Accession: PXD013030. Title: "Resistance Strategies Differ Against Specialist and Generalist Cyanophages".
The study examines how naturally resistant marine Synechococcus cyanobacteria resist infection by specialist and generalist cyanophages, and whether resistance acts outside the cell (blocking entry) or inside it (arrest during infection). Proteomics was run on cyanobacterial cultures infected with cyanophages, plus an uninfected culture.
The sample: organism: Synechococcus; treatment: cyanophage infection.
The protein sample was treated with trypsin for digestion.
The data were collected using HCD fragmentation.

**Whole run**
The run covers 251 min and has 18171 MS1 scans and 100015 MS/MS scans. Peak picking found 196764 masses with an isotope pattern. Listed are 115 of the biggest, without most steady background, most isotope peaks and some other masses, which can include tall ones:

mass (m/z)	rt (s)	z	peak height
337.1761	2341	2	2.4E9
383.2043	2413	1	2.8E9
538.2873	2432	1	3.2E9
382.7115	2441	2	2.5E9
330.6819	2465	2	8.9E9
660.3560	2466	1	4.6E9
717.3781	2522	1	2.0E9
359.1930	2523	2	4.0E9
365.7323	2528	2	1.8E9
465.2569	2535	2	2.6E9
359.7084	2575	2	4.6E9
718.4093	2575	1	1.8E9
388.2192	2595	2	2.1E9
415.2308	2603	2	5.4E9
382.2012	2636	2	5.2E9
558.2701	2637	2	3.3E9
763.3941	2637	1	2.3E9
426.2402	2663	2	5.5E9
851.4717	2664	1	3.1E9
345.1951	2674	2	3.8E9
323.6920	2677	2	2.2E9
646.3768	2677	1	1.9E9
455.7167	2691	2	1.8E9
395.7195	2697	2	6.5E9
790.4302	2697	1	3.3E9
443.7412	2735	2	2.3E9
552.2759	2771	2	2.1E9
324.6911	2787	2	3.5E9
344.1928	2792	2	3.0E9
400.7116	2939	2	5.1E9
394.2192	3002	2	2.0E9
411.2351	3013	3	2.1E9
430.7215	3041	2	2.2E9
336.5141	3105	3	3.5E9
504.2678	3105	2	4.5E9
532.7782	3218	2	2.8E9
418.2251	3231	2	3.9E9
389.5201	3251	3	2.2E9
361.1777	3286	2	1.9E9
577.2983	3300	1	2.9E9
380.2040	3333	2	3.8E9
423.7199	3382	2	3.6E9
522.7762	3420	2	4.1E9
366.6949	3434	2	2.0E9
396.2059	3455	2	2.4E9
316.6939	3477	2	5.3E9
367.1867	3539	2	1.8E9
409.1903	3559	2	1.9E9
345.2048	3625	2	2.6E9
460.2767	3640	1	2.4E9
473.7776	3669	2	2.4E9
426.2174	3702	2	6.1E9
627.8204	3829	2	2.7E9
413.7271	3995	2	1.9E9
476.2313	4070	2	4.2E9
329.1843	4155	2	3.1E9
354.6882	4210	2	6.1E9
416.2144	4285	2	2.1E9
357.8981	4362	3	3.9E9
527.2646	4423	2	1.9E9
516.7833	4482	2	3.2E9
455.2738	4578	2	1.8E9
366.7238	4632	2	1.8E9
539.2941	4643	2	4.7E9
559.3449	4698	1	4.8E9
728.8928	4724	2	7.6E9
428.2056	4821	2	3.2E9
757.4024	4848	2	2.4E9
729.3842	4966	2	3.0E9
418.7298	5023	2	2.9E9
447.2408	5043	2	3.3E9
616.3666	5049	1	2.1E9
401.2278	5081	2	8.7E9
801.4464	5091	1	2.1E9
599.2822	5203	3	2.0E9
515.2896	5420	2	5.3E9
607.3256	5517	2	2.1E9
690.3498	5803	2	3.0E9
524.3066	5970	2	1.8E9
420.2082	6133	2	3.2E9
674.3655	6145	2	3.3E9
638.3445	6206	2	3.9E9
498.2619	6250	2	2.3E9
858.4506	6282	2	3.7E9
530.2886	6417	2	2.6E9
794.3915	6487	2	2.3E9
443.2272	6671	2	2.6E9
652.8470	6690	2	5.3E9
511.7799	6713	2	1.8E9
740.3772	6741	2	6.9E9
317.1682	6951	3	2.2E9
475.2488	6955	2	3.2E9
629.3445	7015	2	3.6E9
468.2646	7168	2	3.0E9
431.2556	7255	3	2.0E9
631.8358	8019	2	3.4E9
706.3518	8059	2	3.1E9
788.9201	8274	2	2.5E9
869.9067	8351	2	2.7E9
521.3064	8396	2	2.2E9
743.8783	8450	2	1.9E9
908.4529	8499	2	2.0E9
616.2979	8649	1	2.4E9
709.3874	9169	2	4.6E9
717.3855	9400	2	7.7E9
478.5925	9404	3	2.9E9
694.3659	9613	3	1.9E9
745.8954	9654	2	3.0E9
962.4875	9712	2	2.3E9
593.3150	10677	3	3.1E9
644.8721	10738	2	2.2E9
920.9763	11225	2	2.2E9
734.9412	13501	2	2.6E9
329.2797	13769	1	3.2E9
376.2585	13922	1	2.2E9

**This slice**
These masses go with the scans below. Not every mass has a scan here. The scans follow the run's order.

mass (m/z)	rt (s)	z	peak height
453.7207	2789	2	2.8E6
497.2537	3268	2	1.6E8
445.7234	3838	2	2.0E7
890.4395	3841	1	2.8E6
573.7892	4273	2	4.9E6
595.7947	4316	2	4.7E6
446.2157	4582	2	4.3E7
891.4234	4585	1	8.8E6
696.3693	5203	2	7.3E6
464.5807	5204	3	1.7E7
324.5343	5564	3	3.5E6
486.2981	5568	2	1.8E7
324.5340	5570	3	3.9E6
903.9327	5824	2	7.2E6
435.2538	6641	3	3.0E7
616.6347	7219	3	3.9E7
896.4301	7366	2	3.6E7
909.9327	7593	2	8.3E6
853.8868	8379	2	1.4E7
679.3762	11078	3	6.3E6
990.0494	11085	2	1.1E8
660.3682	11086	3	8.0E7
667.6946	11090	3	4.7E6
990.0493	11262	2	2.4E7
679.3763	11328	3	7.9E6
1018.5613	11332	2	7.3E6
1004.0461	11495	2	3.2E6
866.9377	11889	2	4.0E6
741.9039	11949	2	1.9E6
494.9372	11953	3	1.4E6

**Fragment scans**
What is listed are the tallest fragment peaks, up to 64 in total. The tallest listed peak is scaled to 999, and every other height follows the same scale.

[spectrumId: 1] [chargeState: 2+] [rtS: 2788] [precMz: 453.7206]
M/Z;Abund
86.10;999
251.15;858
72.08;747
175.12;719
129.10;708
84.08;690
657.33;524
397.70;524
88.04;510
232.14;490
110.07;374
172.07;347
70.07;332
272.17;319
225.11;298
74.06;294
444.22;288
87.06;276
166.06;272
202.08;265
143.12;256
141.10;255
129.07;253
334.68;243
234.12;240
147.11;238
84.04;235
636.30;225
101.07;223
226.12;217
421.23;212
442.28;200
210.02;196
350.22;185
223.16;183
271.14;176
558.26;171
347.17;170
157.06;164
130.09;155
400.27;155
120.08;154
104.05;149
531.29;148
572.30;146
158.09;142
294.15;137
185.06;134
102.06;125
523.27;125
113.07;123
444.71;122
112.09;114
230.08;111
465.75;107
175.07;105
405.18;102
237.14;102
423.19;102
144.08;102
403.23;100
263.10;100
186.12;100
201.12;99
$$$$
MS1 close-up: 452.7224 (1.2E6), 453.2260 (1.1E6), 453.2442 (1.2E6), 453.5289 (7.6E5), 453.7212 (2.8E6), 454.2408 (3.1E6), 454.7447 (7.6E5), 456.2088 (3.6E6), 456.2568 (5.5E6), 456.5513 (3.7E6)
Peptide call: NGVNVEM[Oxidation]K
Confidence: very strong
Interpreted peaks: 72.08 [imm. V], 84.04 [imm. E-H2O], 84.08 [imm. K-NH3], 87.06 [a1], 102.06 [imm. E], 104.05 [imm. M], 129.10 [y1-H2O], 130.09 [y1-NH3], 144.08 [a2], 147.11 [y1], 172.07 [b2], 271.14 [b3], 294.15 [y2], 405.18 [y3-H2O], 423.19 [y3], 572.30 [y5-CH4SO], 636.30 [y5]

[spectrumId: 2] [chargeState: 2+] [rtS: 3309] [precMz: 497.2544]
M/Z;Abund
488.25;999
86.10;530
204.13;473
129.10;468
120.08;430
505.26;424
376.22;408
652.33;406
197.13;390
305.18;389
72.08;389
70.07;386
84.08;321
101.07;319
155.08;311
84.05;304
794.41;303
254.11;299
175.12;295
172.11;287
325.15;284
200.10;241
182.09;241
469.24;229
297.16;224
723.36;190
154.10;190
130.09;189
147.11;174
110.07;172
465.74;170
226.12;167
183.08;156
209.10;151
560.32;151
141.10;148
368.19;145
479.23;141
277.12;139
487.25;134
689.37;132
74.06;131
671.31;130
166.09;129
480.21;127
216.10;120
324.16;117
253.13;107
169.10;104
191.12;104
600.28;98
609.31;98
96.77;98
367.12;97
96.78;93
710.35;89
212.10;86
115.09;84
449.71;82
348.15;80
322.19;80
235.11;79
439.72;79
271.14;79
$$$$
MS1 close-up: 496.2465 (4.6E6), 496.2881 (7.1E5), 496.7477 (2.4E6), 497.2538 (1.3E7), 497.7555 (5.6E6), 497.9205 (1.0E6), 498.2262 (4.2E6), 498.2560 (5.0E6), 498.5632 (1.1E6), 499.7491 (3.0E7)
Peptide call: unassigned

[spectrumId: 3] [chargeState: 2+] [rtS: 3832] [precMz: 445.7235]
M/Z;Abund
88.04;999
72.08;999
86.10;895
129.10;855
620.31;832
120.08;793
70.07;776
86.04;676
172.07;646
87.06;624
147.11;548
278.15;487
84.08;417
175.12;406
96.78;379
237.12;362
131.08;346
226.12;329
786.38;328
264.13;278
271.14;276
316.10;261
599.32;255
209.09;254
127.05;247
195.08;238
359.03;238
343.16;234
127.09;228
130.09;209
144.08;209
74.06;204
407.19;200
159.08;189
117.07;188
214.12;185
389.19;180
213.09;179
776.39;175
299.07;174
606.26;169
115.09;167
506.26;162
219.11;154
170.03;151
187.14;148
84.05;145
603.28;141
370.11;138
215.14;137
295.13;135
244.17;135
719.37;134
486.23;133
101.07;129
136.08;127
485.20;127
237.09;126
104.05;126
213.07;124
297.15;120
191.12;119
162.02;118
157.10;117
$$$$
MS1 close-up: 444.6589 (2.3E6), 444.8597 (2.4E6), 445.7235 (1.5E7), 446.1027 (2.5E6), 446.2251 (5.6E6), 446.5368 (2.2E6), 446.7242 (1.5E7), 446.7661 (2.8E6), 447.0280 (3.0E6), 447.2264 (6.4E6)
Relative to scan 1, this peptide measures about 15.99 Da lighter. The peaks in common include scan 1's b2, b3 and y1. Moved by the same mass: that scan's y2 to 278.15, y3 to 407.19, y5 to 620.31.
Peptide call: NGVNVEMK
Confidence: very strong
Interpreted peaks: 72.08 [imm. V], 84.05 [imm. E-H2O], 84.08 [imm. K-NH3], 87.06 [a1], 104.05 [imm. M], 129.10 [y1-H2O], 130.09 [y1-NH3], 144.08 [a2], 147.11 [y1], 172.07 [b2], 271.14 [b3], 278.15 [y2], 343.16 [internal NVE], 389.19 [y3-H2O], 407.19 [y3], 506.26 [y4], 603.28 [y5-NH3], 620.31 [y5], 719.37 [y6], 776.39 [y7]

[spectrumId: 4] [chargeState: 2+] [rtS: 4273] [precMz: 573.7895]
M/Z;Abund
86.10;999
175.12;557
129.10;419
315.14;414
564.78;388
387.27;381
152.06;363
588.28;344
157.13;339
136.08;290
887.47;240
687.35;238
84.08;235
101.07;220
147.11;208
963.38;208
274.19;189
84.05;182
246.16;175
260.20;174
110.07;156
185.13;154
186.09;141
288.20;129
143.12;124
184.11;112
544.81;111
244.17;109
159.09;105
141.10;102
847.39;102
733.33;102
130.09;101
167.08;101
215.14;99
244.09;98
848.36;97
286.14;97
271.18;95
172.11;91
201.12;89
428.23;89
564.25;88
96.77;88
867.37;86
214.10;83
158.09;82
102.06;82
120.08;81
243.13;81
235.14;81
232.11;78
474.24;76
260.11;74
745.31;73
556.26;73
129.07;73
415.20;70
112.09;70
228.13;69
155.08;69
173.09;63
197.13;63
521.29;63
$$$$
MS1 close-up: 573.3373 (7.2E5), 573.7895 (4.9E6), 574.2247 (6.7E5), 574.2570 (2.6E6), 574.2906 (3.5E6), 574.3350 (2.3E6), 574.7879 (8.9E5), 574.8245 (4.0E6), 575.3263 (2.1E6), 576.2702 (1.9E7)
Peptide call: QMSLVNNNAR
Confidence: very strong
Interpreted peaks: 84.05 [imm. Q-NH3], 86.10 [imm. L/I], 101.07 [a1], 112.09 [imm. R-NH3], 158.09 [y1-NH3], 175.12 [y1], 232.11 [a2], 246.16 [y2], 260.11 [b2], 474.24 [y4], 564.78 [p-H2O^2], 588.28 [y5], 687.35 [y6], 887.47 [y8]

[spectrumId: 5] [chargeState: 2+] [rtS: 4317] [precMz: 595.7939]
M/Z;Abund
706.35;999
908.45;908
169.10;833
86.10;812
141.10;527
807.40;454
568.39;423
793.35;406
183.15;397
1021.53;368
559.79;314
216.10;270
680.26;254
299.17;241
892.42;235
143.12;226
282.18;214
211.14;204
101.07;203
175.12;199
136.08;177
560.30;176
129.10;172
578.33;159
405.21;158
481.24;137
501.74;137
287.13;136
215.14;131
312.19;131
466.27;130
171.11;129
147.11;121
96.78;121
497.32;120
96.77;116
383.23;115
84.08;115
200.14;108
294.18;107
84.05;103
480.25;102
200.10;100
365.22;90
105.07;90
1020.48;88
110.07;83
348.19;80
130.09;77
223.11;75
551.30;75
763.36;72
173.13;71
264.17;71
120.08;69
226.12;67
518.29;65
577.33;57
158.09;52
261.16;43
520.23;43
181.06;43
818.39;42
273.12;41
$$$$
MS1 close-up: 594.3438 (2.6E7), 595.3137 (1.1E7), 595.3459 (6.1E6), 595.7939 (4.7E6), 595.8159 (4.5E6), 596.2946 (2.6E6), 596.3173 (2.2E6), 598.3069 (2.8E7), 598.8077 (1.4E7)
Peptide call: VAQVLC[Carbamidomethyl]ESRE
Confidence: very strong
Interpreted peaks: 84.05 [imm. E-H2O], 86.10 [imm. L/I], 101.07 [imm. Q], 143.12 [a2], 171.11 [b2], 287.13 [y2-NH3], 299.17 [b3], 501.74 [y8-H2O^2], 520.23 [y4], 680.26 [y5], 793.35 [y6], 892.42 [y7], 1020.48 [y8]

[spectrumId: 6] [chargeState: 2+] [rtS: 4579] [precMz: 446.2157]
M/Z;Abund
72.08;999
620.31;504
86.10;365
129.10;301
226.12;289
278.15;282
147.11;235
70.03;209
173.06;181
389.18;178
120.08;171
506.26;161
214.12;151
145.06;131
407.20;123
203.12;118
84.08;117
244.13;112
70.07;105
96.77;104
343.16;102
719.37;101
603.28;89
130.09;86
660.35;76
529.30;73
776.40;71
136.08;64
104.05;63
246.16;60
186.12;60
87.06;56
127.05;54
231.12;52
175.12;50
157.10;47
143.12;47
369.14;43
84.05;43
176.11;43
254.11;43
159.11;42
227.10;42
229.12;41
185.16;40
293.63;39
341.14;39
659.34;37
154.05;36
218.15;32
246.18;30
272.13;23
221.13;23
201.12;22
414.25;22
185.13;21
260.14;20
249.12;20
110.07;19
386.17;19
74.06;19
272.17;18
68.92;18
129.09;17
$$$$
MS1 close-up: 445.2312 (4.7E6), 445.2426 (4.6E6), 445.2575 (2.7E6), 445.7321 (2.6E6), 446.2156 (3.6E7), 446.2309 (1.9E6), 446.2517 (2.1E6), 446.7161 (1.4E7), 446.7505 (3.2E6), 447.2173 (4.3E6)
Compared with scan 3, the neutral mass is about 0.98 Da heavier. Recurring here: that scan's y1, y2, y3, y4, y5, y6 and y7. Moved by the same mass: scan 3's b2 to 173.06, b3 to 272.13.
Peptide call: N[Deamidated]GVNVEMK
Confidence: very strong
Interpreted peaks: 72.08 [imm. V], 84.05 [imm. E-H2O], 84.08 [imm. K-NH3], 87.06 [imm. N], 104.05 [imm. M], 129.10 [y1-H2O], 130.09 [y1-NH3], 145.06 [a2], 147.11 [y1], 157.10 [internal GV], 173.06 [b2], 186.12 [internal VN-CO], 201.12 [internal VE-CO], 214.12 [internal VN], 229.12 [internal VE], 244.13 [a3], 254.11 [b3-H2O], 260.14 [y2-H2O], 272.13 [b3], 278.15 [y2], 343.16 [internal NVE], 369.14 [b4-NH3], 386.17 [b4], 389.18 [y3-H2O], 407.20 [y3], 506.26 [y4], 603.28 [y5-NH3], 620.31 [y5], 719.37 [y6], 776.40 [y7]

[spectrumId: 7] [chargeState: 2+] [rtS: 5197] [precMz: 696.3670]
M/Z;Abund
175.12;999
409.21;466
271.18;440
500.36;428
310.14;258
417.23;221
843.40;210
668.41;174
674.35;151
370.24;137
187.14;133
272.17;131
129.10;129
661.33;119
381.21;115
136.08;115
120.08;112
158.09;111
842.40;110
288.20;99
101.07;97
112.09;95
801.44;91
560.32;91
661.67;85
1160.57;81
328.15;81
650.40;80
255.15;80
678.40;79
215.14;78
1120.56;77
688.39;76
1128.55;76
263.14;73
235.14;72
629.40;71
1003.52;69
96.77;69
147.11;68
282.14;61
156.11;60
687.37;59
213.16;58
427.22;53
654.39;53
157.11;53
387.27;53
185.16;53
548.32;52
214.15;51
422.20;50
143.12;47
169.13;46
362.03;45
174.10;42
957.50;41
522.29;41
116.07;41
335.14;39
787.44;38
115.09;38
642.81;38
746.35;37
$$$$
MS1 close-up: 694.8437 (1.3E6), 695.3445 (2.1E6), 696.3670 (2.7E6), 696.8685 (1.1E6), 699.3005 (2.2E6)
Peptide call: TIASADREIYPR
Confidence: very strong
Interpreted peaks: 112.09 [imm. R-NH3], 136.08 [imm. Y], 157.11 [y1-H2O], 158.09 [y1-NH3], 175.12 [y1], 187.14 [a2], 215.14 [b2], 255.15 [y2-NH3], 272.17 [y2], 417.23 [y6^2], 548.32 [y4], 687.37 [p-H2O^2], 957.50 [b9], 1120.56 [b10], 1160.57 [y10-NH3]

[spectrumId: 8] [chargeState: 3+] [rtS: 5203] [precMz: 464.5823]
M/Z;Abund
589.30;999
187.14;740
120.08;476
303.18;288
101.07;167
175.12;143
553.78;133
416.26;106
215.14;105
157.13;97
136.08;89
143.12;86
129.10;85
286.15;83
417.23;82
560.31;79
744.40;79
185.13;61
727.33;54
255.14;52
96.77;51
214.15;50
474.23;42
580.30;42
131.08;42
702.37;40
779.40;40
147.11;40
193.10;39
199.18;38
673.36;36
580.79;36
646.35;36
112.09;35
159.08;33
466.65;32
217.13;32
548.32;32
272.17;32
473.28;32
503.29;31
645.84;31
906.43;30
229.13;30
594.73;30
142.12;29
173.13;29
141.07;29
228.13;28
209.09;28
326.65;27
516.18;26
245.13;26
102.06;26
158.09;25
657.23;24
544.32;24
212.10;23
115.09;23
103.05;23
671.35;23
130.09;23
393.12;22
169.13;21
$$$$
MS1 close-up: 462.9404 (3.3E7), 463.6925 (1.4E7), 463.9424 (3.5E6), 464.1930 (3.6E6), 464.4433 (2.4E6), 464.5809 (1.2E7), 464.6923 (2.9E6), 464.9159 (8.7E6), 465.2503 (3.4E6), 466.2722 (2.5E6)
Same neutral mass as scan 7, in a different charge state and at about the same time. Shared peaks include scan 7's b2, y1, y2 and y4.
Peptide call: TIASADREIYPR
Confidence: very strong
Interpreted peaks: 102.06 [imm. E], 112.09 [imm. R-NH3], 131.08 [internal AS-CO], 136.08 [imm. Y], 141.07 [internal AS-H2O], 157.13 [internal IA-CO], 158.09 [y1-NH3], 159.08 [internal AS], 175.12 [y1], 185.13 [internal IA], 187.14 [a2], 215.14 [b2], 255.14 [y2-NH3], 272.17 [y2], 286.15 [internal RE], 548.32 [y4], 553.78 [y9^2], 580.30 [y10-H2O^2], 580.79 [y10-NH3^2], 589.30 [y10^2], 645.84 [y11^2], 646.35 [y11^2 iso1]

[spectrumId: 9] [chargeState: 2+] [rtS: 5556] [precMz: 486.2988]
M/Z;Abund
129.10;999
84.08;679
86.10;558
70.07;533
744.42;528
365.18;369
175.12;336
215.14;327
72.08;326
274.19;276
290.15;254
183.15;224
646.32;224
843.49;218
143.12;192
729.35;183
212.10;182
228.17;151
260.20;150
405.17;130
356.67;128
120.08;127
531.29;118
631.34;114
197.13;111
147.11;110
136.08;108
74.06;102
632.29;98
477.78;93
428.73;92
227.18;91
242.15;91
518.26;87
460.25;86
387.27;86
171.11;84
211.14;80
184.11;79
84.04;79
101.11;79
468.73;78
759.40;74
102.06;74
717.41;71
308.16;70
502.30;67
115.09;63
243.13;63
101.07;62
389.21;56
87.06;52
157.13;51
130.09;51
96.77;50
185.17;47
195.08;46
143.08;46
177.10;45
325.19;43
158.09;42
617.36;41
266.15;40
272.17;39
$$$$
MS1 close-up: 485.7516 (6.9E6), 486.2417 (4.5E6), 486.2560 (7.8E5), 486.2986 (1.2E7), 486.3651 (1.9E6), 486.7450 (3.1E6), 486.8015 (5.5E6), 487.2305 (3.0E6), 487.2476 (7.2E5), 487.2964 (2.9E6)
Peptide call: KVLEDLVR
Confidence: very strong
Interpreted peaks: 72.08 [imm. V], 84.04 [imm. E-H2O], 84.08 [imm. K-NH3], 86.10 [imm. L/I], 101.11 [a1], 102.06 [imm. E], 158.09 [y1-NH3], 175.12 [y1], 211.14 [b2-NH3], 228.17 [b2], 274.19 [y2], 387.27 [y3], 477.78 [p-NH3^2], 502.30 [y4], 631.34 [y5], 744.42 [y6], 843.49 [y7]
Probably co-isolated: NPLDAAVDR, 2+, precursor 485.75. Ions: 212.10 [b2], 290.15 [y2], 325.19 [b3], 389.21 [y3], 460.25 [y4], 531.29 [y5], 646.32 [y6], 759.40 [y7]

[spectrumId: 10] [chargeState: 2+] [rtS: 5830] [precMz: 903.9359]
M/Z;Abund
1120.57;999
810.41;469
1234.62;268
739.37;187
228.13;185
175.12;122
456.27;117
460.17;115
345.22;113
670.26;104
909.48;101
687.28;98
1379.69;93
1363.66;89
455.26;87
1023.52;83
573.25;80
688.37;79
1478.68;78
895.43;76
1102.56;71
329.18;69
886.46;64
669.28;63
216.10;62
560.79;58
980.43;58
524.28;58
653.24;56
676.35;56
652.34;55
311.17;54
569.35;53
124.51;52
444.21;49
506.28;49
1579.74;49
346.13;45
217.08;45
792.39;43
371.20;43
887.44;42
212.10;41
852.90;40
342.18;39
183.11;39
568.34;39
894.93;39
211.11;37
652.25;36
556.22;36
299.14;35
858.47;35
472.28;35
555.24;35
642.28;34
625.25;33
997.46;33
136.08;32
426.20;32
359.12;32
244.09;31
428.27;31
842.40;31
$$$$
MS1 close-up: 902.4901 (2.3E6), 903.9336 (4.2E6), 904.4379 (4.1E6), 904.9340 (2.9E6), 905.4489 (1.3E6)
Peptide call: no reliable match

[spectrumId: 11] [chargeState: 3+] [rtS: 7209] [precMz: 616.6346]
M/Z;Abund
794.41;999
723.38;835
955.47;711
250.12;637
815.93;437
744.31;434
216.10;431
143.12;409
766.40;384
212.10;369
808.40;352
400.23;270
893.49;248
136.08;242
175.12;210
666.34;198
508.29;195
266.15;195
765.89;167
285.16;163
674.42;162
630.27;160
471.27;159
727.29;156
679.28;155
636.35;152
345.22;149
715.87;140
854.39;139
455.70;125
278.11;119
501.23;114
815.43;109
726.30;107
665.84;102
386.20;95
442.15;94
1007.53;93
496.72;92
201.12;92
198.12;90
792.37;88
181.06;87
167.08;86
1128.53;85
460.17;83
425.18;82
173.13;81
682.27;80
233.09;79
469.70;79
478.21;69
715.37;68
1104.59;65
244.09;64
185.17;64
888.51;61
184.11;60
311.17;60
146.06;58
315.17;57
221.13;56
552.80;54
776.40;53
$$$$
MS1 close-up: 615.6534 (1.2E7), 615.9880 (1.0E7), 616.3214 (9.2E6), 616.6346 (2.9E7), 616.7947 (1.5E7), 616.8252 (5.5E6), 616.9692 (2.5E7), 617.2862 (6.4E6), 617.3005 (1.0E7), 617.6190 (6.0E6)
Peptide call: [Carbamidomethyl]-LNTDENPNVASQYGIR
Confidence: moderate
Interpreted peaks: 136.08 [imm. Y], 143.12 [a1], 175.12 [y1], 184.11 [internal NP-CO], 212.10 [internal NP], 216.10 [internal NT], 244.09 [internal EN], 285.16 [b2], 311.17 [internal PNV], 345.22 [y3], 386.20 [b3], 460.17 [internal NTDE], 501.23 [b4], 508.29 [y4], 552.80 [y10^2], 630.27 [b5], 636.35 [y5], 723.38 [y6], 726.30 [b6-H2O], 727.29 [b6-NH3], 744.31 [b6], 776.40 [y7-H2O], 794.41 [y7], 893.49 [y8], 1007.53 [y9], 1104.59 [y10]

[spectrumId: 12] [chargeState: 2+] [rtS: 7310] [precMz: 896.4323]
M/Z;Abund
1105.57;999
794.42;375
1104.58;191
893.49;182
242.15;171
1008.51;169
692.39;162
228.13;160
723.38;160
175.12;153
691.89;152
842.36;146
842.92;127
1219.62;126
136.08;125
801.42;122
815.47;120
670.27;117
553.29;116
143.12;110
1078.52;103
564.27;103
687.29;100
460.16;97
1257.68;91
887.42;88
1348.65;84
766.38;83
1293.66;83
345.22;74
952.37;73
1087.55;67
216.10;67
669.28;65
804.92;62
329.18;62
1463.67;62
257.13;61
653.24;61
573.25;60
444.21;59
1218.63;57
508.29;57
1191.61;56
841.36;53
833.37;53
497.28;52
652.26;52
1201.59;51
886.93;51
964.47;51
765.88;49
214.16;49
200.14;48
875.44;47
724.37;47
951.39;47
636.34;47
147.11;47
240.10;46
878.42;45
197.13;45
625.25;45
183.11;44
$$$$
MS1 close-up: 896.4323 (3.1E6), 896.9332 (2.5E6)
Peptide call: LNTDENPN[Deamidated]VASQYGIR
Confidence: very strong
Interpreted peaks: 136.08 [imm. Y], 175.12 [y1], 200.14 [a2], 216.10 [internal NT], 228.13 [b2], 329.18 [b3], 345.22 [y3], 444.21 [b4], 508.29 [y4], 553.29 [y10^2], 573.25 [b5], 636.34 [y5], 669.28 [b6-H2O], 670.27 [b6-NH3], 687.29 [b6], 723.38 [y6], 794.42 [y7], 887.42 [p-H2O^2], 893.49 [y8], 1008.51 [y9], 1087.55 [y10-H2O], 1105.57 [y10], 1201.59 [y11-H2O], 1219.62 [y11], 1348.65 [y12], 1463.67 [y13]

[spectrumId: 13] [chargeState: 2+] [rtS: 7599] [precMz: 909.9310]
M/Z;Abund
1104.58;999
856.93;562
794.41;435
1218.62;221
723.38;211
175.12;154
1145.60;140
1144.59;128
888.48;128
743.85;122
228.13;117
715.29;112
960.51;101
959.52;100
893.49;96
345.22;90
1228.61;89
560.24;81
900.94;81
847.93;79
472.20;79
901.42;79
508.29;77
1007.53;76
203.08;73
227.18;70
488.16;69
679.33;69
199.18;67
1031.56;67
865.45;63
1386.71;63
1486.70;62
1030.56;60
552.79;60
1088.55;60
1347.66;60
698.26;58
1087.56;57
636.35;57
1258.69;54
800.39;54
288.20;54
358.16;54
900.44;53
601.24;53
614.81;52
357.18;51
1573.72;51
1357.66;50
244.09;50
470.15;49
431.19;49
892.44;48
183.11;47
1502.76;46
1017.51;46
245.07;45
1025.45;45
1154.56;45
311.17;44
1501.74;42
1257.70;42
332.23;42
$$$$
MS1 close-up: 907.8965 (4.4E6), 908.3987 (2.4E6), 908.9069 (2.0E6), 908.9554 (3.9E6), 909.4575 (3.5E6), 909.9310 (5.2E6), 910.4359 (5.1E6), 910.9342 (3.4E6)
Relative to scan 12, the neutral mass is about 27.00 Da heavier. Shared peaks include scan 12's b2, y1, y3, y4, y5, y6, y7 and y8.
Peptide call: LNT[Formyl]DENPNVASQYGIR
Confidence: strong
Interpreted peaks: 175.12 [y1], 228.13 [b2], 244.09 [internal NT[Formyl]], 245.07 [internal T[Formyl]D], 288.20 [y2], 311.17 [internal PNV], 345.22 [y3], 357.18 [b3], 472.20 [b4], 488.16 [internal NT[Formyl]DE], 508.29 [y4], 552.79 [y10^2], 601.24 [b5], 636.35 [y5], 698.26 [b6-NH3], 715.29 [b6], 723.38 [y6], 794.41 [y7], 893.49 [y8], 901.42 [p-NH3^2], 1007.53 [y9], 1025.45 [b9], 1087.56 [y10-NH3], 1104.58 [y10], 1218.62 [y11], 1347.66 [y12], 1573.72 [y14-H2O]

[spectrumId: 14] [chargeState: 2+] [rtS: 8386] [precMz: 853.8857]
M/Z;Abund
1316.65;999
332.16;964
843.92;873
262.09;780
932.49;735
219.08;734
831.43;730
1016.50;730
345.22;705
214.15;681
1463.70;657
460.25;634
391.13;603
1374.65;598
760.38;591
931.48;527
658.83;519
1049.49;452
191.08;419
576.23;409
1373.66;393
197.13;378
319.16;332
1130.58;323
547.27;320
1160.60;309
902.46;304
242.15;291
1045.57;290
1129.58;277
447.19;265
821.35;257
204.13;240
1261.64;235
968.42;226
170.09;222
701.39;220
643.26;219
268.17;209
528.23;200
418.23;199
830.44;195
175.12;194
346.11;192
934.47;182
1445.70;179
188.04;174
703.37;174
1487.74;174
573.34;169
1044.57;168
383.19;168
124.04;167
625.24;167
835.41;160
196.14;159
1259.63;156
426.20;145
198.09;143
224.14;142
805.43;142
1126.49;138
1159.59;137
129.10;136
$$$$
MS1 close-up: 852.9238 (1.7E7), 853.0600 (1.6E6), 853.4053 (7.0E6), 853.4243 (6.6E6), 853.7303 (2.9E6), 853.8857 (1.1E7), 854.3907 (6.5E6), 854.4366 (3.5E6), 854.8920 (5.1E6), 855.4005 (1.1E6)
Peptide call: [Carbamidomethyl]-GM[Oxidation]EPGIDEAMTAAAAAK
Confidence: weak
Interpreted peaks: 129.10 [y1-H2O], 198.09 [b2-CH4SO], 262.09 [b2], 391.13 [b3], 658.83 [y14^2], 805.43 [y9], 934.47 [y10], 1049.49 [y11], 1316.65 [y14], 1445.70 [y15]

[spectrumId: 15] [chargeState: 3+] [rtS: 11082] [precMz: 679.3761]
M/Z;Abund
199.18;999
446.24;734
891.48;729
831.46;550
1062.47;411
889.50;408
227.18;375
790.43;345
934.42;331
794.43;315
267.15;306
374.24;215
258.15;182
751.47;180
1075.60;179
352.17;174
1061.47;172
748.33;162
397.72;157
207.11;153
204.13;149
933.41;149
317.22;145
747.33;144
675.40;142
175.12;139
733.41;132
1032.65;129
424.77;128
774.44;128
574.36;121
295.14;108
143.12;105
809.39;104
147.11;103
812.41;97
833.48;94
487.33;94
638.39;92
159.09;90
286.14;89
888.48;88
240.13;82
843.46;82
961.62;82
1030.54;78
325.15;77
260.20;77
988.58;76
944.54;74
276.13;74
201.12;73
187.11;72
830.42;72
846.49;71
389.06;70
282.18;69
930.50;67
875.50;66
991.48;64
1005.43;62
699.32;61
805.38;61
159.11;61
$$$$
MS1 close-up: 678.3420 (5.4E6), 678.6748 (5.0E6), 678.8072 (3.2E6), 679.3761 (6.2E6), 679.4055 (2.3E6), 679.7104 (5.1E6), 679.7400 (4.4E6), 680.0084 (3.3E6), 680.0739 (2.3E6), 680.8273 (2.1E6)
Peptide call: no peptide assigned

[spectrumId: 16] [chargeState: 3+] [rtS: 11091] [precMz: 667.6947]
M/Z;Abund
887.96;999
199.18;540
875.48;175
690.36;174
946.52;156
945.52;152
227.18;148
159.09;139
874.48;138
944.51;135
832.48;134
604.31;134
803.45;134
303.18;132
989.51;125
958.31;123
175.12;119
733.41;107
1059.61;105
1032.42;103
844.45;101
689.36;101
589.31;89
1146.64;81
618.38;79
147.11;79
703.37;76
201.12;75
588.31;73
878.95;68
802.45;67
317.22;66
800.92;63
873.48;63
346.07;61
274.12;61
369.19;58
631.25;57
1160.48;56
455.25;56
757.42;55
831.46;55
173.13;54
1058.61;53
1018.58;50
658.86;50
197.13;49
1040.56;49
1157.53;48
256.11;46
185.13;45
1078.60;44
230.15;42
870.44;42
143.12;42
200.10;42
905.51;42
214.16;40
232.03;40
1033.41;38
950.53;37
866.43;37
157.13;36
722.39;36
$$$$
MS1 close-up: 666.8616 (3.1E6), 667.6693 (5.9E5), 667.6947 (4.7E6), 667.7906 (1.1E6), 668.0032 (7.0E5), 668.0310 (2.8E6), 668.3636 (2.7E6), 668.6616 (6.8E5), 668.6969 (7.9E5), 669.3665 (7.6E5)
Peptide call: not identified

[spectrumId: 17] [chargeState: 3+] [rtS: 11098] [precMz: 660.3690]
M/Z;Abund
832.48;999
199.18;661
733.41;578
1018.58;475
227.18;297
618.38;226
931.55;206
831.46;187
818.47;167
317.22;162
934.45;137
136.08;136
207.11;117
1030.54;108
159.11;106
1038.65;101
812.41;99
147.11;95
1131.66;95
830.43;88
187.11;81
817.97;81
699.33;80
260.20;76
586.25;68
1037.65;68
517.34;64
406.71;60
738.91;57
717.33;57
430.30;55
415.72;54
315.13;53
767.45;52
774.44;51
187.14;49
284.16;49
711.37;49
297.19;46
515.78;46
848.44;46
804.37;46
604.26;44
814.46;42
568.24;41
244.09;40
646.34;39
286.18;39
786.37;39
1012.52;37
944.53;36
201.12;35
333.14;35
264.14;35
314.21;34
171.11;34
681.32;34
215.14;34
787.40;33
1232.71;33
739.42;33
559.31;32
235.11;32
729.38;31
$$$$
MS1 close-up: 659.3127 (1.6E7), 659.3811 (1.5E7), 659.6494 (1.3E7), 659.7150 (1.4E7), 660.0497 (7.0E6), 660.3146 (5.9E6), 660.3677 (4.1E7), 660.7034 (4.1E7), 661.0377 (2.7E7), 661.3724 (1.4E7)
Peptide call: LISSSASTTLSVVDTSIGIK
Confidence: very strong
Interpreted peaks: 147.11 [y1], 159.11 [y3^2], 171.11 [internal IG], 187.11 [internal SV], 187.14 [internal TL-CO], 199.18 [a2], 201.12 [internal IS], 215.14 [internal TL], 227.18 [b2], 260.20 [y2], 286.18 [internal SVV], 314.21 [b3], 317.22 [y3], 333.14 [internal SSSA], 430.30 [y4], 517.34 [y5], 559.31 [b6], 618.38 [y6], 646.34 [b7], 729.38 [b8-H2O], 733.41 [y7], 830.43 [b9-H2O], 832.48 [y8], 848.44 [b9], 931.55 [y9], 1018.58 [y10], 1030.54 [b11-H2O], 1131.66 [y11], 1232.71 [y12]

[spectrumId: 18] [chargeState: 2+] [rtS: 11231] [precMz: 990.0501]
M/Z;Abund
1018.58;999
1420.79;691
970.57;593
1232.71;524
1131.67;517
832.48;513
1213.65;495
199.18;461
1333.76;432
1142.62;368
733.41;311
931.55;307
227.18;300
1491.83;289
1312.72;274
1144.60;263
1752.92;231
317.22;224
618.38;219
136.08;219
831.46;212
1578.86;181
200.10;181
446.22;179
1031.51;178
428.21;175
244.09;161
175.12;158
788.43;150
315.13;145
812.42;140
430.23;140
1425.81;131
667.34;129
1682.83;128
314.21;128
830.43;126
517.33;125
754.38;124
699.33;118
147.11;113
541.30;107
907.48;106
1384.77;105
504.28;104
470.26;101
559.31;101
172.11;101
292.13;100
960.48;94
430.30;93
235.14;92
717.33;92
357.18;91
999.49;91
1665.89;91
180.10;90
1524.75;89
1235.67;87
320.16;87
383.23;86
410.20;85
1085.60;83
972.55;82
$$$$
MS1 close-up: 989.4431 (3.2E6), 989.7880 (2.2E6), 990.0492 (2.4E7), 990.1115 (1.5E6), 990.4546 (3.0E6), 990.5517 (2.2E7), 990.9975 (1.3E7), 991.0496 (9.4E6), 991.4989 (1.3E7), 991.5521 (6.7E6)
The same neutral mass as scan 17, in a different charge state, but 2 min later. The peaks in common include that scan's y5, y6, y7, y8, y9, y10, y11 and y12.
Peptide call: LISSSASTTLSVVDTSIGIK
Confidence: very strong
Interpreted peaks: 147.11 [y1], 199.18 [a2], 227.18 [b2], 314.21 [b3], 317.22 [y3], 383.23 [b4-H2O], 430.30 [y4], 470.26 [b5-H2O], 517.33 [y5], 541.30 [b6-H2O], 559.31 [b6], 618.38 [y6], 733.41 [y7], 830.43 [b9-H2O], 832.48 [y8], 931.55 [y9], 1018.58 [y10], 1131.67 [y11], 1232.71 [y12], 1333.76 [y13], 1420.79 [y14], 1491.83 [y15], 1578.86 [y16], 1665.89 [y17], 1752.92 [y18]

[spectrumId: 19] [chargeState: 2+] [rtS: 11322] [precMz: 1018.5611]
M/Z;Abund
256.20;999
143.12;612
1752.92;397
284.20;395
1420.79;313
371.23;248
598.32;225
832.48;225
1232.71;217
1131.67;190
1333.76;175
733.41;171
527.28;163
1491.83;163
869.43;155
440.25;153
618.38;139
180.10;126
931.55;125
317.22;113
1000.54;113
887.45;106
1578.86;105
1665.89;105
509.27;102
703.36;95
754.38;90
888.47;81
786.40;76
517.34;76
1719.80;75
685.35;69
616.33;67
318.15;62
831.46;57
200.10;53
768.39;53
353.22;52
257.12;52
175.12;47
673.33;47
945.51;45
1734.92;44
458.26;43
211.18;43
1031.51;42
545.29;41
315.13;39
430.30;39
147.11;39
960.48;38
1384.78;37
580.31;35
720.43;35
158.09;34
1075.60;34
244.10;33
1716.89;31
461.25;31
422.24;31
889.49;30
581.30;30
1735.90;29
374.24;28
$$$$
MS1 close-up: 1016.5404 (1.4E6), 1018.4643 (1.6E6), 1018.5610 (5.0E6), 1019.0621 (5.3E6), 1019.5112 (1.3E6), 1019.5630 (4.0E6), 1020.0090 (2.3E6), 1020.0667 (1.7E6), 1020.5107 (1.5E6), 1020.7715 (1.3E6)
Peptide call: [Carbamidomethyl]-LISSSASTTLSVVDTSIGIK
Confidence: very weak
Interpreted peaks: 143.12 [a1], 147.11 [y1], 256.20 [a2], 284.20 [b2], 317.22 [y3], 353.22 [b3-H2O], 371.23 [b3], 430.30 [y4], 440.25 [b4-H2O], 458.26 [b4], 517.34 [y5], 527.28 [b5-H2O], 545.29 [b5], 598.32 [b6-H2O], 616.33 [b6], 618.38 [y6], 685.35 [b7-H2O], 703.36 [b7], 733.41 [y7], 786.40 [b8-H2O], 832.48 [y8], 887.45 [b9-H2O], 931.55 [y9], 1131.67 [y11], 1232.71 [y12], 1333.76 [y13], 1420.79 [y14], 1491.83 [y15], 1578.86 [y16], 1665.89 [y17], 1734.92 [y18-H2O], 1735.90 [y18-NH3], 1752.92 [y18]

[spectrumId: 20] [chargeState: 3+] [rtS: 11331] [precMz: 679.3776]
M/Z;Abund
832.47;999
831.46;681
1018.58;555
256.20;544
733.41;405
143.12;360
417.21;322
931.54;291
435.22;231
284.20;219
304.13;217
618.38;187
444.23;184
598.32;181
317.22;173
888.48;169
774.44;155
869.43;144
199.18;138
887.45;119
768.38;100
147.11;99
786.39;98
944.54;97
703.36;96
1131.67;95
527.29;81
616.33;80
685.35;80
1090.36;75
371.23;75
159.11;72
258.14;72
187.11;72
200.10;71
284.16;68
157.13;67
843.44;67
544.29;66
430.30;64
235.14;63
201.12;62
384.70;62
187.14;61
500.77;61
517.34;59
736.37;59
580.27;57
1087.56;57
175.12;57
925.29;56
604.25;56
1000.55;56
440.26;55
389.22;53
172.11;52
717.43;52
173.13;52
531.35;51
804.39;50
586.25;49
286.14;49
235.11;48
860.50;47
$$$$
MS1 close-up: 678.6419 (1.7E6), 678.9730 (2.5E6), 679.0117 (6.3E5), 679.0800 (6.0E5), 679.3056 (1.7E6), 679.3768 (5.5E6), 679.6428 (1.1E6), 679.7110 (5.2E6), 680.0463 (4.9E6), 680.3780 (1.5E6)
Compared with scan 18, this peptide measures about 57.03 Da heavier. The peaks in common include that scan's y4, y5, y6, y7, y8, y9, y10 and y11. Moved by the same mass: scan 18's b2 to 284.20, b3 to 371.23, b6 to 616.33.
Peptide call: [Carbamidomethyl]-LISSSASTTLSVVDTSIGIK
Confidence: moderate
Interpreted peaks: 143.12 [a1], 147.11 [y1], 159.11 [y3^2], 173.13 [internal IS-CO], 187.11 [internal SV], 201.12 [internal IS], 256.20 [a2], 258.14 [internal SIG], 284.20 [b2], 317.22 [y3], 371.23 [b3], 430.30 [y4], 517.34 [y5], 527.29 [b5-H2O], 598.32 [b6-H2O], 616.33 [b6], 618.38 [y6], 685.35 [b7-H2O], 703.36 [b7], 733.41 [y7], 786.39 [b8-H2O], 832.47 [y8], 887.45 [b9-H2O], 931.54 [y9], 1018.58 [y10], 1087.56 [b11-H2O], 1131.67 [y11]

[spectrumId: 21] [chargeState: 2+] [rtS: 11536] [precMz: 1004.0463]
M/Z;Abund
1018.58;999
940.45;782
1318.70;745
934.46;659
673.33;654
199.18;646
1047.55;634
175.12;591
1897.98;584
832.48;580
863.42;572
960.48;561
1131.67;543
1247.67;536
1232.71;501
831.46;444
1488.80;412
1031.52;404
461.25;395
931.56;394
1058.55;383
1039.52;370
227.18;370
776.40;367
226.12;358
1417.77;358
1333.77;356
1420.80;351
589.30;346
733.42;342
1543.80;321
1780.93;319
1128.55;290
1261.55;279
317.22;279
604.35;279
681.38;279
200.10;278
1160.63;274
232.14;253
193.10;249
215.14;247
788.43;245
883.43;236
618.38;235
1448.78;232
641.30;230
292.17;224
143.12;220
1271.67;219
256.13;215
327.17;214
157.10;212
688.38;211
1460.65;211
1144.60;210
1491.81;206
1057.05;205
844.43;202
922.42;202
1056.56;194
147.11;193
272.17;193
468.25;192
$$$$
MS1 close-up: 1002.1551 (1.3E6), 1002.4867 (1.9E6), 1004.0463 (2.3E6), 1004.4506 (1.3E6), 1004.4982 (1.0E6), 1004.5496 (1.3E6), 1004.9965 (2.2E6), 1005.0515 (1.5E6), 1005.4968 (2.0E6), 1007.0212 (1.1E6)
Peptide call: LISSS[Formyl]ASTTLSVVDTSIGIK
Confidence: very weak
Also possible: LISS[Formyl]SASTTLSVVDTSIGIK [very weak]; LIS[Formyl]SSASTTLSVVDTSIGIK [very weak]
The fragments leave the site open.
Interpreted peaks under the best match: 147.11 [y1], 199.18 [a2], 227.18 [b2], 317.22 [y3], 618.38 [y6], 733.42 [y7], 832.48 [y8], 931.56 [y9], 1018.58 [y10], 1058.55 [b11-H2O], 1131.67 [y11], 1232.71 [y12], 1333.77 [y13], 1420.80 [y14], 1491.81 [y15], 1780.93 [y18]

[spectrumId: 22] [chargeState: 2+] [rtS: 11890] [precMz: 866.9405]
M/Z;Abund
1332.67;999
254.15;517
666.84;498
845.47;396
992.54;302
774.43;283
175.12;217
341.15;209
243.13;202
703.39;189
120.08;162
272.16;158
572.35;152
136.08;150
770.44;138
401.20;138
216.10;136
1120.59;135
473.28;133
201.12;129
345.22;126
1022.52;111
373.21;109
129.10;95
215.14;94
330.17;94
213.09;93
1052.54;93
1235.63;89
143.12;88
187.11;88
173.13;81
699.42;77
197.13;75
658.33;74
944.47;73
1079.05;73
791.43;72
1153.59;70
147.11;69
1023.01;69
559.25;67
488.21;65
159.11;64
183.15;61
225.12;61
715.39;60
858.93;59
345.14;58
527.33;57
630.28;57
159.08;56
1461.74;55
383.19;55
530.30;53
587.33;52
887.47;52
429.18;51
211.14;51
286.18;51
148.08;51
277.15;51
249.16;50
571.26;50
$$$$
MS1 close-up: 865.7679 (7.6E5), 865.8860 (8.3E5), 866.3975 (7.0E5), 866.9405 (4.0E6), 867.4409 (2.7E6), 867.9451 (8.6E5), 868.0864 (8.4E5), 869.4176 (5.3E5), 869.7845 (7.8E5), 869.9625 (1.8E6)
Peptide call: ASLEPDQFAAMVQGIR
Confidence: very strong
Interpreted peaks: 120.08 [imm. F], 159.08 [b2], 173.13 [internal SL-CO], 175.12 [y1], 201.12 [internal SL], 213.09 [internal PD], 215.14 [internal LE-CO], 225.12 [internal LE-H2O], 243.13 [internal LE], 254.15 [b3-H2O], 272.16 [b3], 330.17 [internal SLE], 341.15 [internal PDQ], 345.22 [y3], 373.21 [a4], 383.19 [b4-H2O], 401.20 [b4], 473.28 [y4], 488.21 [internal PDQF], 572.35 [y5], 658.33 [y12-NH3^2], 666.84 [y12^2], 703.39 [y6], 774.43 [y7], 845.47 [y8], 992.54 [y9], 1120.59 [y10], 1235.63 [y11], 1332.67 [y12]

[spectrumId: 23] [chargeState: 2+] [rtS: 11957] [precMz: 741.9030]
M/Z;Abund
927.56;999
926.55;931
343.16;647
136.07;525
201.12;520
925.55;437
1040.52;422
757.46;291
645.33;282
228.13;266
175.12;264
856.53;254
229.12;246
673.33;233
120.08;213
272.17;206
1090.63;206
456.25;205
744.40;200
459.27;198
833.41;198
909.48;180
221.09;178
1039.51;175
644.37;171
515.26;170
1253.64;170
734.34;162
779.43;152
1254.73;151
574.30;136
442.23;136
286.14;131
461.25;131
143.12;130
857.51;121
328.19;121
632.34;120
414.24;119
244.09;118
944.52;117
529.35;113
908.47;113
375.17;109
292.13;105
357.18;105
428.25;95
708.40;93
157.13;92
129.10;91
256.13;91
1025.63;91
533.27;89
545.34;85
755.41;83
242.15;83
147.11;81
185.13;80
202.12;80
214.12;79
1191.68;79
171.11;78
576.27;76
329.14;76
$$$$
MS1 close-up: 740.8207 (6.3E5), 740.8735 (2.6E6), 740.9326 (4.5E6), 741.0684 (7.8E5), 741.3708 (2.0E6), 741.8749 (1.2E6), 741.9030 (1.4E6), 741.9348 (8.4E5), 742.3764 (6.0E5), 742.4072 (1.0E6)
Peptide call: YGATYAVLDILQR
Confidence: very strong
Interpreted peaks: 136.07 [imm. Y], 175.12 [y1], 221.09 [b2], 292.13 [b3], 328.19 [internal VLD], 375.17 [b4-H2O], 529.35 [y4], 644.37 [y5], 757.46 [y6], 856.53 [y7], 927.56 [y8], 1090.63 [y9], 1191.68 [y10]

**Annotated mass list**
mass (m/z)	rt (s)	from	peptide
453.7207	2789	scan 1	NGVNVEM[Oxidation]K
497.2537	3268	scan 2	unlabelled
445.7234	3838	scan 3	NGVNVEMK
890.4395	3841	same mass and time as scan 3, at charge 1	NGVNVEMK
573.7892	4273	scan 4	QMSLVNNNAR
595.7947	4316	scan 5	VAQVLC[Carbamidomethyl]ESRE
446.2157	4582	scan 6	N[Deamidated]GVNVEMK
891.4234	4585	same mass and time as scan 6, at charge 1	N[Deamidated]GVNVEMK
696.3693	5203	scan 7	TIASADREIYPR
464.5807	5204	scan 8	TIASADREIYPR
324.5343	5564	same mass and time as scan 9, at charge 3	KVLEDLVR
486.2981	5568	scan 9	KVLEDLVR
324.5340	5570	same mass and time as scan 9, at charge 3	KVLEDLVR
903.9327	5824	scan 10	unlabelled
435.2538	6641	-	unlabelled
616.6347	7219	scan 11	[Carbamidomethyl]-LNTDENPNVASQYGIR (uncertain)
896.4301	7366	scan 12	LNTDENPN[Deamidated]VASQYGIR
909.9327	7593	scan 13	LNT[Formyl]DENPNVASQYGIR
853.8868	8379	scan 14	[Carbamidomethyl]-GM[Oxidation]EPGIDEAMTAAAAAK (only a guess)
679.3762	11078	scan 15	unlabelled
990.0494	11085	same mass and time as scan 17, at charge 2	LISSSASTTLSVVDTSIGIK
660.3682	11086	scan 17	LISSSASTTLSVVDTSIGIK
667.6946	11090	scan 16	unlabelled
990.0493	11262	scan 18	LISSSASTTLSVVDTSIGIK
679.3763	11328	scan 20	[Carbamidomethyl]-LISSSASTTLSVVDTSIGIK (uncertain)
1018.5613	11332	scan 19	[Carbamidomethyl]-LISSSASTTLSVVDTSIGIK (only a guess)
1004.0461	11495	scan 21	LISSS[Formyl]ASTTLSVVDTSIGIK (site uncertain)
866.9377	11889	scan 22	ASLEPDQFAAMVQGIR
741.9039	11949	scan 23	YGATYAVLDILQR
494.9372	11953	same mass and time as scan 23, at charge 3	YGATYAVLDILQR